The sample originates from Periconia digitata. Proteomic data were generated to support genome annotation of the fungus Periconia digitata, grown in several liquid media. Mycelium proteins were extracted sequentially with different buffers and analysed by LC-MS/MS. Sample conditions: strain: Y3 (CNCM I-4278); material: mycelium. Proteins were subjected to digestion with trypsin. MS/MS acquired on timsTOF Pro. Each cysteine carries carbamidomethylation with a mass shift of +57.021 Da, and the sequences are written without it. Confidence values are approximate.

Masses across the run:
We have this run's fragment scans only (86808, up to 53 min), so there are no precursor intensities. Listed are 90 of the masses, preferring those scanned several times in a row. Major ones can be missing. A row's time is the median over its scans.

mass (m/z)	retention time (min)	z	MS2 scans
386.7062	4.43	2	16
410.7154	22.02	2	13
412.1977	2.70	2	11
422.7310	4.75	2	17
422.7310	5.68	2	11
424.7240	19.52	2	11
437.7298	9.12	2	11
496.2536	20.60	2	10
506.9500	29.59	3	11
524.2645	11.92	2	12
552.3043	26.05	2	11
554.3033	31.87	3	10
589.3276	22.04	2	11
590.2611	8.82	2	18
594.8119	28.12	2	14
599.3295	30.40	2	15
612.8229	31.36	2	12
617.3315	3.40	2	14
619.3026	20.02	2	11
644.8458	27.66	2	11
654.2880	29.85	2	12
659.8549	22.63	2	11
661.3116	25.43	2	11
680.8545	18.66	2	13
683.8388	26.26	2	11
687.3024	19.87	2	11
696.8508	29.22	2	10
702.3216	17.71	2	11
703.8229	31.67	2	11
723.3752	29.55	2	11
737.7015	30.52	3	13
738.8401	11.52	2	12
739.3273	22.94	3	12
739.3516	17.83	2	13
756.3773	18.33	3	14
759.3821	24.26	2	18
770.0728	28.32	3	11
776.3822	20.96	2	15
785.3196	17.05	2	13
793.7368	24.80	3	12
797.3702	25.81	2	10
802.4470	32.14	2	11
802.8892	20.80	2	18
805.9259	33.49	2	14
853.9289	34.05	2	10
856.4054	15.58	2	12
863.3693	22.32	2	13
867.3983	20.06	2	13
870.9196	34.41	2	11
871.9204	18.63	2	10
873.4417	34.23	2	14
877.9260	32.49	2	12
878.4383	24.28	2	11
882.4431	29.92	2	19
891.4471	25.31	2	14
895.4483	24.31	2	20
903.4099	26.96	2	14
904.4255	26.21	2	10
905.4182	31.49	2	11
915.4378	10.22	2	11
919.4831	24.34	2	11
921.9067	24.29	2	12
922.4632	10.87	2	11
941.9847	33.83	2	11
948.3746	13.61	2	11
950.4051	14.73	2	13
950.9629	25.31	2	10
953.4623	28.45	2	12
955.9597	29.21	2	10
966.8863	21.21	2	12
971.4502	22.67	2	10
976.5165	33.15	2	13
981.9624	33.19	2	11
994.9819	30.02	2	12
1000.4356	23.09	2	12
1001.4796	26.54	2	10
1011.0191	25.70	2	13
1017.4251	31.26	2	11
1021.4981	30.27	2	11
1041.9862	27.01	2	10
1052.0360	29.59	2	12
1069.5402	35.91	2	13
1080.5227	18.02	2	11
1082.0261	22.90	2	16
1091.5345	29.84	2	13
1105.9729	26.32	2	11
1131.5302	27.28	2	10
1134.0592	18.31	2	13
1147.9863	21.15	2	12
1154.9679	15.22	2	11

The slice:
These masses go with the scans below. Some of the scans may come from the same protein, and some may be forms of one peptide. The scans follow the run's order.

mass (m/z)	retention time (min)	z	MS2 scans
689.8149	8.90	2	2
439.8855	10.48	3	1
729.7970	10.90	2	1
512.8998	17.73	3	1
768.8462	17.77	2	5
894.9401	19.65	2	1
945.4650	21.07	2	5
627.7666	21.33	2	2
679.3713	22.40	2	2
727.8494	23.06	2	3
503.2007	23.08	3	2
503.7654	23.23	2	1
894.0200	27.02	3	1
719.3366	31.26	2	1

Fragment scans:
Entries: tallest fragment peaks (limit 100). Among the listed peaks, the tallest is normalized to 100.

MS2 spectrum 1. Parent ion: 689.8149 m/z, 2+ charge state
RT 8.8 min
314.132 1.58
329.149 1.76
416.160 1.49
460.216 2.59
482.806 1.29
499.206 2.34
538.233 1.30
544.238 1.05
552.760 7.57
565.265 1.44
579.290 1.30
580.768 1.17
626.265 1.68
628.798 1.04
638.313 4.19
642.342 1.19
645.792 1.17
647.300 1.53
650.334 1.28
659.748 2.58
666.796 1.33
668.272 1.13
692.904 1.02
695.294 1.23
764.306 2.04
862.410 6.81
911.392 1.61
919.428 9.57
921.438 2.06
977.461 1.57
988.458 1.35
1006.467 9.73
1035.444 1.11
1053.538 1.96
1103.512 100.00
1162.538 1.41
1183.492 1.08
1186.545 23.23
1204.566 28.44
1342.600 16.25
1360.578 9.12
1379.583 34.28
Fragment assignments: 579.290 -> y(5); 650.334 -> y(6); 862.410 -> y(8); 919.428 -> y(9); 460.216 -> y(9)(2+); 1006.467 -> y(10); 1103.512 -> y(11); 1204.566 -> y(12); 988.458 -> y(10)-H2O; 1186.545 -> y(12)-H2O; 499.206 -> b(6)-H2O
Leading candidate: SSTPSGPDATTTEK
Chance of being right: 99%
Protein: RRM domain-containing protein (PDIGIT_LOCUS14108, A0A9W4UUE4)

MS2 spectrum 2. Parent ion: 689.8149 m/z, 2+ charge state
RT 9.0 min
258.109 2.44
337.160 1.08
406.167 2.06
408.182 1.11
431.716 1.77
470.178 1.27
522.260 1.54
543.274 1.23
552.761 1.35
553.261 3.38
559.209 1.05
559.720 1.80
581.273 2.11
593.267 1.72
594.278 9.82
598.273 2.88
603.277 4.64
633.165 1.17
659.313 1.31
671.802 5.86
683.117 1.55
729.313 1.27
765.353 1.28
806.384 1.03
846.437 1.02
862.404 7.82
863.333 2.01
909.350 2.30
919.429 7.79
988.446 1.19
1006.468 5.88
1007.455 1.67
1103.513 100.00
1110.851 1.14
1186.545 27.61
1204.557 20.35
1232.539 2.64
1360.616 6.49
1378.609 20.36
The same precursor as scan 1 and at about the same time. Shared peaks include scan 1's y(8), y(9), y(10), y(11) and y(12).
Fragment assignments: 765.353 -> y(7); 862.404 -> y(8); 431.716 -> y(8)(2+); 919.429 -> y(9); 1006.468 -> y(10); 1103.513 -> y(11); 1204.557 -> y(12); 729.313 -> b(8); 1232.539 -> b(13); 988.446 -> y(10)-H2O; 1186.545 -> y(12)-H2O; 594.278 -> y(12)-NH3(2+); 258.109 -> b(3)-H2O
Leading candidate: SSTPSGPDATTTEK
Chance of being right: 99%
Protein: RRM domain-containing protein (PDIGIT_LOCUS14108, A0A9W4UUE4)

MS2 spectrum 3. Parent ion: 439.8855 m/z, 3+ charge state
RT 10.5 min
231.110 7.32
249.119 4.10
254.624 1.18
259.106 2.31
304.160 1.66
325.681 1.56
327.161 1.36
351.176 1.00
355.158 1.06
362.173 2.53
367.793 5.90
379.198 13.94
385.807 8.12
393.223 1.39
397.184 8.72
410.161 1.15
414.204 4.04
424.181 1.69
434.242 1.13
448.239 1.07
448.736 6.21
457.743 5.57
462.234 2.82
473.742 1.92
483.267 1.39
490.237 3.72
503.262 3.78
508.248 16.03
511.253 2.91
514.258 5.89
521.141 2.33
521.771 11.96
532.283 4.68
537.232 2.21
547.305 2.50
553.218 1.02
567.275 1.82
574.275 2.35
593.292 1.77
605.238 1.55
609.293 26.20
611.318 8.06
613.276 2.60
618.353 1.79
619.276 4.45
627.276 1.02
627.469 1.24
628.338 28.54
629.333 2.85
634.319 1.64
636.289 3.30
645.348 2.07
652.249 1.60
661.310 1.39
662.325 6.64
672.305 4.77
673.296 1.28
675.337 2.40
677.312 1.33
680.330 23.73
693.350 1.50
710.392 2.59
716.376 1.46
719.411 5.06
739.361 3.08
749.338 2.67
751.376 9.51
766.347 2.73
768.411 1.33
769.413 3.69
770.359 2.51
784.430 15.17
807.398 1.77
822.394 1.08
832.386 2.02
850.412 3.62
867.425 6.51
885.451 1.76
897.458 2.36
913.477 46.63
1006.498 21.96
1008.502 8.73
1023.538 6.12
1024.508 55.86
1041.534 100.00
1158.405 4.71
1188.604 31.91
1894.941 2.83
Fragment assignments: 304.160 -> y(2); 628.338 -> y(5); 784.430 -> y(6); 913.477 -> y(7); 1041.534 -> y(8); 1188.604 -> y(9); 514.258 -> y(4)-NH3; 611.318 -> y(5)-NH3; 448.239 -> y(7)-H2O(2+); 448.736 -> y(7)-NH3(2+); 1023.538 -> y(8)-H2O; 1024.508 -> y(8)-NH3; 259.106 -> b(2)-H2O; 672.305 -> b(5)-H2O; 673.296 -> b(5)-NH3; 249.119 -> a(2); 414.204 -> internal QER
Leading candidate: EFQERPQVER
Chance of being right: 95%
Protein: RRM domain-containing protein (PDIGIT_LOCUS14108, A0A9W4UUE4)

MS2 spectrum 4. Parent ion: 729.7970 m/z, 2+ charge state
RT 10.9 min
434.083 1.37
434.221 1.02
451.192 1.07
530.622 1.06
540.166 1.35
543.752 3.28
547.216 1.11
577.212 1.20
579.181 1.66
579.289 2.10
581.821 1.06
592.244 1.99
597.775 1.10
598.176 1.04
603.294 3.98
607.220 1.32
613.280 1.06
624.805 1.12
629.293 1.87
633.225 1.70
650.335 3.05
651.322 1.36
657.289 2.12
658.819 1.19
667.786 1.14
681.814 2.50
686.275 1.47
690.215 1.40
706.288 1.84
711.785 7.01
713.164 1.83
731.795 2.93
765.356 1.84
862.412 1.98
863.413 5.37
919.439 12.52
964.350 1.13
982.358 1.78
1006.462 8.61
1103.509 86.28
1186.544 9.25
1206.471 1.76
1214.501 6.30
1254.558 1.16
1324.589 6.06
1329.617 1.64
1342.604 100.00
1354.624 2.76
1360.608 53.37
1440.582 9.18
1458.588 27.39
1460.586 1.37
Compared with scan 1, the neutral mass is about 79.96 Da heavier. Recurring here: that scan's y(5), y(6), y(8), y(9), y(10) and y(11).
Fragment assignments: 579.289 -> y(5); 650.335 -> y(6); 765.356 -> y(7); 862.412 -> y(8); 919.439 -> y(9); 1006.462 -> y(10); 1103.509 -> y(11); 686.275 -> y(13)(2+); 540.166 -> b(5); 543.752 -> y(11)-NH3(2+); 1186.544 -> y(12)-H3PO4; 579.181 -> b(6)-H2O; 1214.501 -> b(13)-H3PO4; 1458.588 -> prec
Leading candidate: SST(ph)PSGPDATTTEK
Chance of being right: 55%
Alternatives: SS(ph)TPSGPDATTTEK, 25%; S(ph)STPSGPDATTTEK, 15%
Protein: RRM domain-containing protein (PDIGIT_LOCUS14108, A0A9W4UUE4)

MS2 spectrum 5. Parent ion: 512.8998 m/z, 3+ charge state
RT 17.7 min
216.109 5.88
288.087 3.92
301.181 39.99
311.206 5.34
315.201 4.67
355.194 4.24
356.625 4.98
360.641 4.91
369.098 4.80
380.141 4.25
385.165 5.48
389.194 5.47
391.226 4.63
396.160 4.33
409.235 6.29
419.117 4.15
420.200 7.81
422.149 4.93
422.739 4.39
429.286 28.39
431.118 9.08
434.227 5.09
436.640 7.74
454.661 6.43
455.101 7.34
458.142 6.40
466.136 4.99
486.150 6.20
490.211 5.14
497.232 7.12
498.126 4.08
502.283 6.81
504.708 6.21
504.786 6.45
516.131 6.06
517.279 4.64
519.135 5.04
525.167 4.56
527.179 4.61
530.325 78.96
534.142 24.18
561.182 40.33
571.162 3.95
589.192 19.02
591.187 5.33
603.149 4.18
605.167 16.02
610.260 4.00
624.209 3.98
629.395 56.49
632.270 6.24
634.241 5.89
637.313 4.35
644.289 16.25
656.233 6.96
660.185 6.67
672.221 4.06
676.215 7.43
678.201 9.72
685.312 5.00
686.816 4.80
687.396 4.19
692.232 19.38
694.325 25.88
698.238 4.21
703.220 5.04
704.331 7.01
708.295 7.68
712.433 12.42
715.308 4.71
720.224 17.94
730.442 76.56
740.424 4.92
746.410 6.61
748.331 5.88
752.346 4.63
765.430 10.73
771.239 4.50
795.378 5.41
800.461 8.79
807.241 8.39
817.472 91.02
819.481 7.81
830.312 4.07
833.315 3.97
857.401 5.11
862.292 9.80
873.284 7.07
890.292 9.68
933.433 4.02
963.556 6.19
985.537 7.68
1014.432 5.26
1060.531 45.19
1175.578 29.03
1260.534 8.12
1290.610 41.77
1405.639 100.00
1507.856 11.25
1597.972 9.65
Fragment assignments: 301.181 -> y(3); 429.286 -> y(4); 530.325 -> y(5); 629.395 -> y(6); 315.201 -> y(6)(2+); 730.442 -> y(7); 817.472 -> y(8); 409.235 -> y(8)(2+); 502.283 -> y(9)(2+); 1175.578 -> y(11); 1290.610 -> y(12); 1405.639 -> y(13); 534.142 -> b(5); 720.224 -> b(6); 807.241 -> b(7); 712.433 -> y(7)-H2O; 800.461 -> y(8)-NH3; 985.537 -> y(9)-H2O; 637.313 -> y(12)-NH3(2+); 694.325 -> y(13)-H2O(2+); 516.131 -> b(5)-H2O; 890.292 -> b(8)-H2O; 610.260 -> b(11)-NH3(2+); 692.232 -> a(6)
Leading candidate: MDDDGWSTVTKPGK
Chance of being right: 99%
Protein: RRM domain-containing protein (PDIGIT_LOCUS14108, A0A9W4UUE4)

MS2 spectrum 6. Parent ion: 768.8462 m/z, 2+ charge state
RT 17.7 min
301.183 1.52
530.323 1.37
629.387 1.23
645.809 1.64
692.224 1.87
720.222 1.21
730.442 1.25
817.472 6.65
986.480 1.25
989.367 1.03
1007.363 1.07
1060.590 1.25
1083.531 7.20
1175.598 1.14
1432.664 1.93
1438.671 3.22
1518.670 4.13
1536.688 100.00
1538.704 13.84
The same neutral mass as scan 5, at another charge and at about the same time. The peaks in common include scan 5's b(6), y(3), y(5), y(6), y(7), y(8) and y(11).
Fragment assignments: 301.183 -> y(3); 530.323 -> y(5); 629.387 -> y(6); 730.442 -> y(7); 817.472 -> y(8); 1060.590 -> y(10); 1175.598 -> y(11); 645.809 -> y(12)(2+); 720.222 -> b(6); 1007.363 -> b(9); 989.367 -> b(9)-H2O; 692.224 -> a(6); 1536.688 -> prec
Leading candidate: MDDDGWSTVTKPGK
Chance of being right: 90%
Protein: RRM domain-containing protein (PDIGIT_LOCUS14108, A0A9W4UUE4)

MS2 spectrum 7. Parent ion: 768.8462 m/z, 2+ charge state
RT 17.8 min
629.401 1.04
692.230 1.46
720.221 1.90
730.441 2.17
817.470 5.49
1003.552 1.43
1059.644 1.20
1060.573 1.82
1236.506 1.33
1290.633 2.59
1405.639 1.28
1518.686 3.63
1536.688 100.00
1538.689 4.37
Same precursor as scan 6 and at about the same time. Recurring here: that scan's b(6), y(6), y(7), y(8) and y(10).
Fragment assignments: 629.401 -> y(6); 730.441 -> y(7); 817.470 -> y(8); 1003.552 -> y(9); 1060.573 -> y(10); 1290.633 -> y(12); 1405.639 -> y(13); 720.221 -> b(6); 1236.506 -> b(11); 692.230 -> a(6); 1536.688 -> prec
Leading candidate: MDDDGWSTVTKPGK
Chance of being right: 90%
Protein: RRM domain-containing protein (PDIGIT_LOCUS14108, A0A9W4UUE4)

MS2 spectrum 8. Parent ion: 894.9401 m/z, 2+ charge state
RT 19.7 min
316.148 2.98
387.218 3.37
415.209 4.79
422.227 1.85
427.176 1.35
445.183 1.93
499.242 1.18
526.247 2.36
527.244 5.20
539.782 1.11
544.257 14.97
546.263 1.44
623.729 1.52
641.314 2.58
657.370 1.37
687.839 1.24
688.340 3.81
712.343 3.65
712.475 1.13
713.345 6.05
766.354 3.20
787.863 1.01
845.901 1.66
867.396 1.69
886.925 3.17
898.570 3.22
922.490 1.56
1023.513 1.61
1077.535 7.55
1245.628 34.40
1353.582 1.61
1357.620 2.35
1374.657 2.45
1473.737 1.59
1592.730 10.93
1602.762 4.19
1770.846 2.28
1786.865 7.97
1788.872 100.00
Fragment assignments: 766.354 -> y(8); 867.396 -> y(9); 1077.535 -> y(11); 1245.628 -> y(13); 1374.657 -> y(14); 687.839 -> y(14)(2+); 1473.737 -> y(15); 1602.762 -> y(16); 316.148 -> b(3); 415.209 -> b(4); 544.257 -> b(5); 641.314 -> b(6); 712.343 -> b(7); 922.490 -> b(9); 1023.513 -> b(10); 1357.620 -> y(14)-NH3; 526.247 -> b(5)-H2O; 387.218 -> a(4); 1788.872 -> prec
Leading candidate: VSEVEPAPLTSTSEAGSK
Chance of being right: 90%
Protein: RRM domain-containing protein (PDIGIT_LOCUS14108, A0A9W4UUE4)

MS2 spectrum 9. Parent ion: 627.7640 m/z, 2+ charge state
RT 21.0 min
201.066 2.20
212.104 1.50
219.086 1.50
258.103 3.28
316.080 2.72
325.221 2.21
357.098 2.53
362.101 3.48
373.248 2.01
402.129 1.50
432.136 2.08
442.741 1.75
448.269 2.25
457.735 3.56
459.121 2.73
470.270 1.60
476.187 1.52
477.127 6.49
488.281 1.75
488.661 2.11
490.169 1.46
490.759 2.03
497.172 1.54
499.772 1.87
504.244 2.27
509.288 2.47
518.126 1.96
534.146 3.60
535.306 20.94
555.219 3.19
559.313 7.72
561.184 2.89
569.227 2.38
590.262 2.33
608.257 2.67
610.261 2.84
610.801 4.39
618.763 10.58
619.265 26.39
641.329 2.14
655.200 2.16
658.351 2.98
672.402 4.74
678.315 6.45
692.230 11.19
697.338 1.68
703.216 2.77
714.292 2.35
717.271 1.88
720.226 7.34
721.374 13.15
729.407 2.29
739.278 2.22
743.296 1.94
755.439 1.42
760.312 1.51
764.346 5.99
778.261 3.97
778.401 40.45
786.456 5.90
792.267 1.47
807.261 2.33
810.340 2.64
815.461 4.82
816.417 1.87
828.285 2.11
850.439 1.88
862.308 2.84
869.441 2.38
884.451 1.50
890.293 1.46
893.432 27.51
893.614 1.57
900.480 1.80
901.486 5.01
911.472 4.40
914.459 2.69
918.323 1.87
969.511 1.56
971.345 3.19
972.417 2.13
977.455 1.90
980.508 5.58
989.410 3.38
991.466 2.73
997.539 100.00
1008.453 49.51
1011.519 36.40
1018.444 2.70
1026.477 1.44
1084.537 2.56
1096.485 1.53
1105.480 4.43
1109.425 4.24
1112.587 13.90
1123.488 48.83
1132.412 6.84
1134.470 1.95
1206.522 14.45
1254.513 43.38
Compared with scan 5, the neutral mass is about 282.16 Da lighter. Shared peaks include scan 5's b(5) and b(6). Shifted by that mass: scan 5's y(7) to 448.269 (y(4) here), y(8) to 535.306 (y(5) here), y(11) to 893.432 (y(8) here), y(12) to 1008.453 (y(9) here), y(13) to 1123.488 (y(10) here).
Fragment assignments: 448.269 -> y(4); 535.306 -> y(5); 721.374 -> y(6); 778.401 -> y(7); 893.432 -> y(8); 1008.453 -> y(9); 1123.488 -> y(10); 362.101 -> b(3); 477.127 -> b(4); 534.146 -> b(5); 720.226 -> b(6); 807.261 -> b(7); 1105.480 -> y(10)-H2O; 459.121 -> b(4)-H2O; 890.293 -> b(8)-H2O; 692.230 -> a(6); 618.763 -> prec-H2O(2+); 619.265 -> prec-NH3(2+)
Leading candidate: MDDDGWSTVTK
Chance of being right: 99%
Protein: RRM domain-containing protein (PDIGIT_LOCUS14108, A0A9W4UUE4)

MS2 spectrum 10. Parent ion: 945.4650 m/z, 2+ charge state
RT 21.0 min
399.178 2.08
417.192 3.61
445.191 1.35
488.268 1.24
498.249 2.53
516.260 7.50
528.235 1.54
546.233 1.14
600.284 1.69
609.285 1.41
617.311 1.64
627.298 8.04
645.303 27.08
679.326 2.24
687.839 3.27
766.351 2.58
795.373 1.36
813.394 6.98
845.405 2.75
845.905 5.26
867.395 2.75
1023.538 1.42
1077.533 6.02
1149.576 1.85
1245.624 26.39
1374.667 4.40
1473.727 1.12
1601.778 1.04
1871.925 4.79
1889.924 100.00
Compared with scan 8, the neutral mass is about 101.05 Da heavier. The peaks in common include that scan's y(8), y(9), y(11), y(13), y(14), y(14)(2+) and y(15). Shifted by that mass: that scan's b(3) to 417.192 (b(4) here), b(4) to 516.260 (b(5) here), b(5) to 645.303 (b(6) here), b(7) to 813.394 (b(8) here), b(9) to 1023.538 (b(10) here).
Fragment assignments: 679.326 -> y(7); 766.351 -> y(8); 867.395 -> y(9); 1077.533 -> y(11); 1245.624 -> y(13); 1374.667 -> y(14); 687.839 -> y(14)(2+); 1473.727 -> y(15); 845.405 -> y(17)(2+); 417.192 -> b(4); 516.260 -> b(5); 645.303 -> b(6); 813.394 -> b(8); 1023.538 -> b(10); 399.178 -> b(4)-H2O; 498.249 -> b(5)-H2O; 627.298 -> b(6)-H2O; 795.373 -> b(8)-H2O; 488.268 -> a(5); 617.311 -> a(6); 1889.924 -> prec; 445.191 -> internal SEVE; 845.905 -> y(17)(2+) iso1
Leading candidate: TVSEVEPAPLTSTSEAGSK
Chance of being right: 90%
Protein: RRM domain-containing protein (PDIGIT_LOCUS14108, A0A9W4UUE4)

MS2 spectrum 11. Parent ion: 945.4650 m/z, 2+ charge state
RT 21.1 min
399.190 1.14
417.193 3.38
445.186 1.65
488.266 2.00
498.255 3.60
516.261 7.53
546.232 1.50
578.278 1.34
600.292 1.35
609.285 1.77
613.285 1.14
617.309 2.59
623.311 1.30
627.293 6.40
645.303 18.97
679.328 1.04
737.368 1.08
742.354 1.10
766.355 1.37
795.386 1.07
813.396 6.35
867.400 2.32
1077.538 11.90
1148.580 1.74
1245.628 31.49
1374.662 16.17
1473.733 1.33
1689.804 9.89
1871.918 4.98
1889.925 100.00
Same precursor as scan 10 and at about the same time. Recurring here: that scan's b(8), y(7), y(8), y(9), y(11), y(13), y(14) and y(15).
Fragment assignments: 578.278 -> y(6); 679.328 -> y(7); 766.355 -> y(8); 867.400 -> y(9); 1077.538 -> y(11); 1148.580 -> y(12); 1245.628 -> y(13); 623.311 -> y(13)(2+); 1374.662 -> y(14); 1473.733 -> y(15); 737.368 -> y(15)(2+); 1689.804 -> y(17); 417.193 -> b(4); 516.261 -> b(5); 645.303 -> b(6); 742.354 -> b(7); 813.396 -> b(8); 399.190 -> b(4)-H2O; 498.255 -> b(5)-H2O; 627.293 -> b(6)-H2O; 795.386 -> b(8)-H2O; 488.266 -> a(5); 617.309 -> a(6); 1889.925 -> prec
Leading candidate: TVSEVEPAPLTSTSEAGSK
Chance of being right: 99%
Protein: RRM domain-containing protein (PDIGIT_LOCUS14108, A0A9W4UUE4)

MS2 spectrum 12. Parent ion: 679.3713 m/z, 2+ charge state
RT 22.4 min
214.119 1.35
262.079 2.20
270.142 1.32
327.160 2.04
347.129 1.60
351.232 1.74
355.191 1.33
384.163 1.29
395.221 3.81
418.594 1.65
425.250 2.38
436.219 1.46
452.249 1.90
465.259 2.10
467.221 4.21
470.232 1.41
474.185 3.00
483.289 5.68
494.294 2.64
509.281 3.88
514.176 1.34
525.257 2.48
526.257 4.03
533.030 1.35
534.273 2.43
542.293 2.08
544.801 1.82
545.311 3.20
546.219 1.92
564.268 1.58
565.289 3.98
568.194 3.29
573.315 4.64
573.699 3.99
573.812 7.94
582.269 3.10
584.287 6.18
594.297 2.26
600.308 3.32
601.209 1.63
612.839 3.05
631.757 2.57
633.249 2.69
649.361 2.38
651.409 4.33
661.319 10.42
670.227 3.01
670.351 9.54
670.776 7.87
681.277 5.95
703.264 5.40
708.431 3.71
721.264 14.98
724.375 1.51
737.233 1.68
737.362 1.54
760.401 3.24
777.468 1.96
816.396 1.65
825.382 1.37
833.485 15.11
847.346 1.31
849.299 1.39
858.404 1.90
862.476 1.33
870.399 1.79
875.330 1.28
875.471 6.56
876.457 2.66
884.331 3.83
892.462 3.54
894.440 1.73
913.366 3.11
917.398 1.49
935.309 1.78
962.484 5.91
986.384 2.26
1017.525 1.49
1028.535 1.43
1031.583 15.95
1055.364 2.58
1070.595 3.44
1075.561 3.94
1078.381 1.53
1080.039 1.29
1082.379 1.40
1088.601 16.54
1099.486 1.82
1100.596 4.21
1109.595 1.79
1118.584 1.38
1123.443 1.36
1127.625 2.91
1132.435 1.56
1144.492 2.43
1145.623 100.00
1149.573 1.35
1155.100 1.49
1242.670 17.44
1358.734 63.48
Fragment assignments: 270.142 -> y(3); 327.160 -> y(4); 525.257 -> y(6); 875.471 -> y(10); 962.484 -> y(11); 1075.561 -> y(12); 483.289 -> b(5); 833.485 -> b(9); 1031.583 -> b(11); 1088.601 -> b(12); 544.801 -> b(12)(2+); 1145.623 -> b(13); 573.315 -> b(13)(2+); 1242.670 -> b(14); 564.268 -> y(7)-H2O; 661.319 -> y(8)-H2O; 760.401 -> y(9)-H2O; 1070.595 -> b(12)-H2O; 1127.625 -> b(13)-H2O; 612.839 -> b(14)-H2O(2+); 467.221 -> internal PGPTGG; 494.294 -> internal PLSPV
Leading candidate: KGPLSPVPGPTGGPP
Chance of being right: 99%
Protein: RRM domain-containing protein (PDIGIT_LOCUS14108, A0A9W4UUE4)

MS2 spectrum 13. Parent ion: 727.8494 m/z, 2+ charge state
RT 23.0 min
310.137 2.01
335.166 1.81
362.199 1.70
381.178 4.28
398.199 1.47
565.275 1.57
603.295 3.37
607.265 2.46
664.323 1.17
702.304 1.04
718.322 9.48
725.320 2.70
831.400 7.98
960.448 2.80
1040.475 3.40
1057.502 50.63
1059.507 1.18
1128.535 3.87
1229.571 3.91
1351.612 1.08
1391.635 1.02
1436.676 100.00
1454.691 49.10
Fragment assignments: 603.295 -> y(4); 718.322 -> y(5); 831.400 -> y(6); 960.448 -> y(7); 1057.502 -> y(8); 1128.535 -> y(9); 1229.571 -> y(10); 398.199 -> b(4); 1040.475 -> y(8)-NH3; 310.137 -> b(3)-NH3; 381.178 -> b(4)-NH3; 607.265 -> b(6)-NH3; 1454.691 -> prec
Leading candidate: QPTAPELDNQWR
Chance of being right: 99%
Protein: RRM domain-containing protein (PDIGIT_LOCUS14108, A0A9W4UUE4)

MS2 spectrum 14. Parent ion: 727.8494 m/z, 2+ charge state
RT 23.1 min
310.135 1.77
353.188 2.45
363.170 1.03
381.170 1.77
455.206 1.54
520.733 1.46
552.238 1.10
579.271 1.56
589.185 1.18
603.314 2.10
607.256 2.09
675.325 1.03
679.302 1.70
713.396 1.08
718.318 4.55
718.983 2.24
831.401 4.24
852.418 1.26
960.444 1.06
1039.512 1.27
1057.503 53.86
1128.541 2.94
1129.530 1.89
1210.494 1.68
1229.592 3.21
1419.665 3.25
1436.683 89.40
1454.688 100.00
The same precursor as scan 13 and at about the same time. Recurring here: scan 13's y(5), y(6), y(7), y(8), y(9) and y(10).
Fragment assignments: 718.318 -> y(5); 831.401 -> y(6); 960.444 -> y(7); 1057.503 -> y(8); 1128.541 -> y(9); 1229.592 -> y(10); 852.418 -> b(8); 1039.512 -> y(8)-H2O; 310.135 -> b(3)-NH3; 381.170 -> b(4)-NH3
Leading candidate: QPTAPELDNQWR
Chance of being right: 99%
Protein: RRM domain-containing protein (PDIGIT_LOCUS14108, A0A9W4UUE4)

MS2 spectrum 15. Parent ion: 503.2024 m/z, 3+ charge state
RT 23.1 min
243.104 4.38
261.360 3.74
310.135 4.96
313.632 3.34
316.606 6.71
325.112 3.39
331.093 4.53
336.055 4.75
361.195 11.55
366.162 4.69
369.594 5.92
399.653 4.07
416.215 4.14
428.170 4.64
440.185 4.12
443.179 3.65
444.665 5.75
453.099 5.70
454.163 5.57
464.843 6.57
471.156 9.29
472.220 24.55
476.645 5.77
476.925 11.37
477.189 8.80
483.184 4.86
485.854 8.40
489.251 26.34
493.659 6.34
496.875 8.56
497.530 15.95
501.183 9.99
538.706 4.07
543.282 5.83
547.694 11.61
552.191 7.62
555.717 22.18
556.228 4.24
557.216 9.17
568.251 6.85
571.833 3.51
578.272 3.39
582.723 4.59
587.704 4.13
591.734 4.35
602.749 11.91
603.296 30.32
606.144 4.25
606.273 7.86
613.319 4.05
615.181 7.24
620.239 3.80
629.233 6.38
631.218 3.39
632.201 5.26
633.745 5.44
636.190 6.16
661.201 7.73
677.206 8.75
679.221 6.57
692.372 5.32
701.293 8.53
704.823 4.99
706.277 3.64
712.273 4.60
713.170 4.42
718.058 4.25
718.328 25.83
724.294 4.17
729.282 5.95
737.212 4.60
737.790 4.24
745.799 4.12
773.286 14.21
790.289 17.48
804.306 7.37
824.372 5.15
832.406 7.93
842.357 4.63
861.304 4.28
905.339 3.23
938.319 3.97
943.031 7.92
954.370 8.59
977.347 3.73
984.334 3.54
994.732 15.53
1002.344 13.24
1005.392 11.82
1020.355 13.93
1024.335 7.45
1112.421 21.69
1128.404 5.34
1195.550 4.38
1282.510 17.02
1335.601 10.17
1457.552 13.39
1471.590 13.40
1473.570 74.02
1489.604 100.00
Against scan 14, the neutral mass is about 52.90 Da heavier. Shared peaks include that scan's y(5). Moved by the same mass: that scan's b(8) to 905.339, y(10) to 1282.510.
Fragment assignments: 361.195 -> y(2); 489.251 -> y(3); 603.296 -> y(4); 718.328 -> y(5); 416.215 -> y(6)(2+); 555.717 -> y(8)(2+); 1282.510 -> y(10); 428.170 -> y(10)(3+); 677.206 -> b(6); 790.289 -> b(7); 905.339 -> b(8); 701.293 -> y(5)-NH3; 582.723 -> y(9)-NH3(2+); 310.135 -> b(3)-NH3; 1002.344 -> b(9)-NH3; 497.530 -> prec-NH3(3+)
Leading candidate: QPTAPELDNQWR and an iron(III) ion in place of three protons (+52.911 Da), position not fixed by the fragments
Chance of being right: 90%
Protein: RRM domain-containing protein (PDIGIT_LOCUS14108, A0A9W4UUE4)

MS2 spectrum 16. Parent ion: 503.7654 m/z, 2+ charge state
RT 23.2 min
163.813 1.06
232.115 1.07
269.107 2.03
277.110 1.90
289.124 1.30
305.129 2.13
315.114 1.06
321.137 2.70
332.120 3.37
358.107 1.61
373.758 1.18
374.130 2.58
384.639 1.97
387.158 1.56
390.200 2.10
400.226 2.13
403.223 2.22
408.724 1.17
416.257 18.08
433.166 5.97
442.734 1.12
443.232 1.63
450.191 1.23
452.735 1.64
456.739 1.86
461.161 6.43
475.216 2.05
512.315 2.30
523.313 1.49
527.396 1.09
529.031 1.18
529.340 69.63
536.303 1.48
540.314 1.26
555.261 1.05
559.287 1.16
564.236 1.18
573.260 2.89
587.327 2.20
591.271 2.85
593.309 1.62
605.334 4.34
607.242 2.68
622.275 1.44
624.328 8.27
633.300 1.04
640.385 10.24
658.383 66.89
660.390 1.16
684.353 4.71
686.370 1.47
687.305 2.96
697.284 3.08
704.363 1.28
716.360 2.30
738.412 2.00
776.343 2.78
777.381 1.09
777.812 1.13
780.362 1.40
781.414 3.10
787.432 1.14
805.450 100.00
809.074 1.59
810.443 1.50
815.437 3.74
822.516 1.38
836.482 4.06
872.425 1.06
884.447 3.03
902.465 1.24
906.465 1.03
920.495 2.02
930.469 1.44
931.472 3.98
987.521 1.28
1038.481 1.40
Fragment assignments: 416.257 -> y(3); 529.340 -> y(4); 658.383 -> y(5); 805.450 -> y(6); 591.271 -> b(5); 512.315 -> y(4)-NH3; 787.432 -> y(6)-H2O; 902.465 -> y(7)-NH3; 332.120 -> b(3)-NH3; 461.161 -> b(4)-NH3; 573.260 -> b(5)-H2O; 390.200 -> internal FEI
Leading candidate: SNFEILQR
Chance of being right: 99%
Protein: RRM domain-containing protein (PDIGIT_LOCUS14108, A0A9W4UUE4)

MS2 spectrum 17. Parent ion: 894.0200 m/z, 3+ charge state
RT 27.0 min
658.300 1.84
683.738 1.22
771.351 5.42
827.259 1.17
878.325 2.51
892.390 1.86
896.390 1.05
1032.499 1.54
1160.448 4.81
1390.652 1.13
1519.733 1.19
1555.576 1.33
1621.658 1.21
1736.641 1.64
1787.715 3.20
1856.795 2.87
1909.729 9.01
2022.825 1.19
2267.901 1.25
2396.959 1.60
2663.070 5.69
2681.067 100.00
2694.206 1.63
Fragment assignments: 1032.499 -> y(10); 658.300 -> y(13)(2+); 1909.729 -> y(18); 2022.825 -> y(19); 771.351 -> b(8)
Leading candidate: VGEEGDAIPEEDAPDASANGNIVDDK with an iron(III) ion in place of three protons (+52.911 Da) (unlocalised)
Chance of being right: 40%
Alternatives: another sequence or form, 60%
Protein: RRM domain-containing protein (PDIGIT_LOCUS14108, A0A9W4UUE4), if the peptide is right

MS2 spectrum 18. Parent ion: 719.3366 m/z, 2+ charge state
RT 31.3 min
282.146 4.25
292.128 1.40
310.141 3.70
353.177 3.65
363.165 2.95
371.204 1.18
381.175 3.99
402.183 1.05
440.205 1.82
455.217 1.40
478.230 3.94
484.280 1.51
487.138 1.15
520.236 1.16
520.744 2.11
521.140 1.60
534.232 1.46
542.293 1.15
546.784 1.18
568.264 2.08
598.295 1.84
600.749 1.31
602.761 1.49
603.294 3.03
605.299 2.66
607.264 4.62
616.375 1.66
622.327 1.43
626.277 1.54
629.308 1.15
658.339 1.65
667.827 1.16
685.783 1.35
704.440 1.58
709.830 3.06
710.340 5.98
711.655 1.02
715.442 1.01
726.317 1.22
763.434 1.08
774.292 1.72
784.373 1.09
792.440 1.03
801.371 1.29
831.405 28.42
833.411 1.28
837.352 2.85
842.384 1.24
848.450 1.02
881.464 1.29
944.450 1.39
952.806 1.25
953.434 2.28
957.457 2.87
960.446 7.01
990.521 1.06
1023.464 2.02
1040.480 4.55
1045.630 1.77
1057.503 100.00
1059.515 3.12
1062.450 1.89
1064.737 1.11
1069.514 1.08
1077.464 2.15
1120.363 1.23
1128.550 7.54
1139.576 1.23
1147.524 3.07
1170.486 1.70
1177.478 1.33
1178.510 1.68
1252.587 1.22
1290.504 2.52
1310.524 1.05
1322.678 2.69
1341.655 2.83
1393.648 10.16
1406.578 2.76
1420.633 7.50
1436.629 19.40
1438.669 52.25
Compared with scan 13, this peptide measures about 17.03 Da lighter. The peaks in common include that scan's y(4), y(6), y(7), y(8) and y(9). Moved by the same mass: scan 13's b(4) to 381.175.
Fragment assignments: 603.294 -> y(4); 831.405 -> y(6); 960.446 -> y(7); 1057.503 -> y(8); 1128.550 -> y(9); 310.141 -> b(3); 381.175 -> b(4); 478.230 -> b(5); 607.264 -> b(6); 1077.464 -> b(10); 1040.480 -> y(8)-NH3; 520.744 -> y(8)-NH3(2+); 292.128 -> b(3)-H2O; 363.165 -> b(4)-H2O; 282.146 -> a(3); 353.177 -> a(4); 710.340 -> prec-H2O(2+)
Leading candidate: (pyro)-QPTAPELDNQWR
Chance of being right: 99%
Protein: RRM domain-containing protein (PDIGIT_LOCUS14108, A0A9W4UUE4)

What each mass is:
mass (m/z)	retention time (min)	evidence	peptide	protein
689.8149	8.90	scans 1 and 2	SSTPSGPDATTTEK	RRM domain-containing protein (A0A9W4UUE4)
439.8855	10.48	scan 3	EFQERPQVER	RRM domain-containing protein (A0A9W4UUE4)
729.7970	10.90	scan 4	SST(ph)PSGPDATTTEK (site uncertain)	RRM domain-containing protein (A0A9W4UUE4)
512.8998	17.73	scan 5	MDDDGWSTVTKPGK	RRM domain-containing protein (A0A9W4UUE4)
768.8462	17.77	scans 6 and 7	MDDDGWSTVTKPGK	RRM domain-containing protein (A0A9W4UUE4)
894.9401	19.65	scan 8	VSEVEPAPLTSTSEAGSK	RRM domain-containing protein (A0A9W4UUE4)
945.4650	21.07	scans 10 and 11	TVSEVEPAPLTSTSEAGSK	RRM domain-containing protein (A0A9W4UUE4)
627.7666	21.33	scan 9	MDDDGWSTVTK	RRM domain-containing protein (A0A9W4UUE4)
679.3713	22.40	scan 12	KGPLSPVPGPTGGPP	RRM domain-containing protein (A0A9W4UUE4)
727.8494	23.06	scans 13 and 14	QPTAPELDNQWR	RRM domain-containing protein (A0A9W4UUE4)
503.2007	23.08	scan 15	QPTAPELDNQWR with an iron(III) ion in place of three protons (+52.911 Da) (unlocalised)	RRM domain-containing protein (A0A9W4UUE4)
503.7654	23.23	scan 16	SNFEILQR	RRM domain-containing protein (A0A9W4UUE4)
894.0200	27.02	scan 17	VGEEGDAIPEEDAPDASANGNIVDDK and an iron(III) ion in place of three protons (+52.911 Da), position not fixed by the fragments (only a guess)	RRM domain-containing protein (A0A9W4UUE4), if the peptide is right
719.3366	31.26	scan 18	(pyro)-QPTAPELDNQWR	RRM domain-containing protein (A0A9W4UUE4)

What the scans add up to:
- Scans 1, 2, 3, 4, 5, 6, 7, 8, 9, 10, 11, 12, 13, 14, 15, 16 and 18: 9 peptides of RRM domain-containing protein (PDIGIT_LOCUS14108, A0A9W4UUE4). These scans cover residues 237-251, 288-309, 352-370, 440-447 and 494-521 of its 537 residues. Scan 17 may belong here too.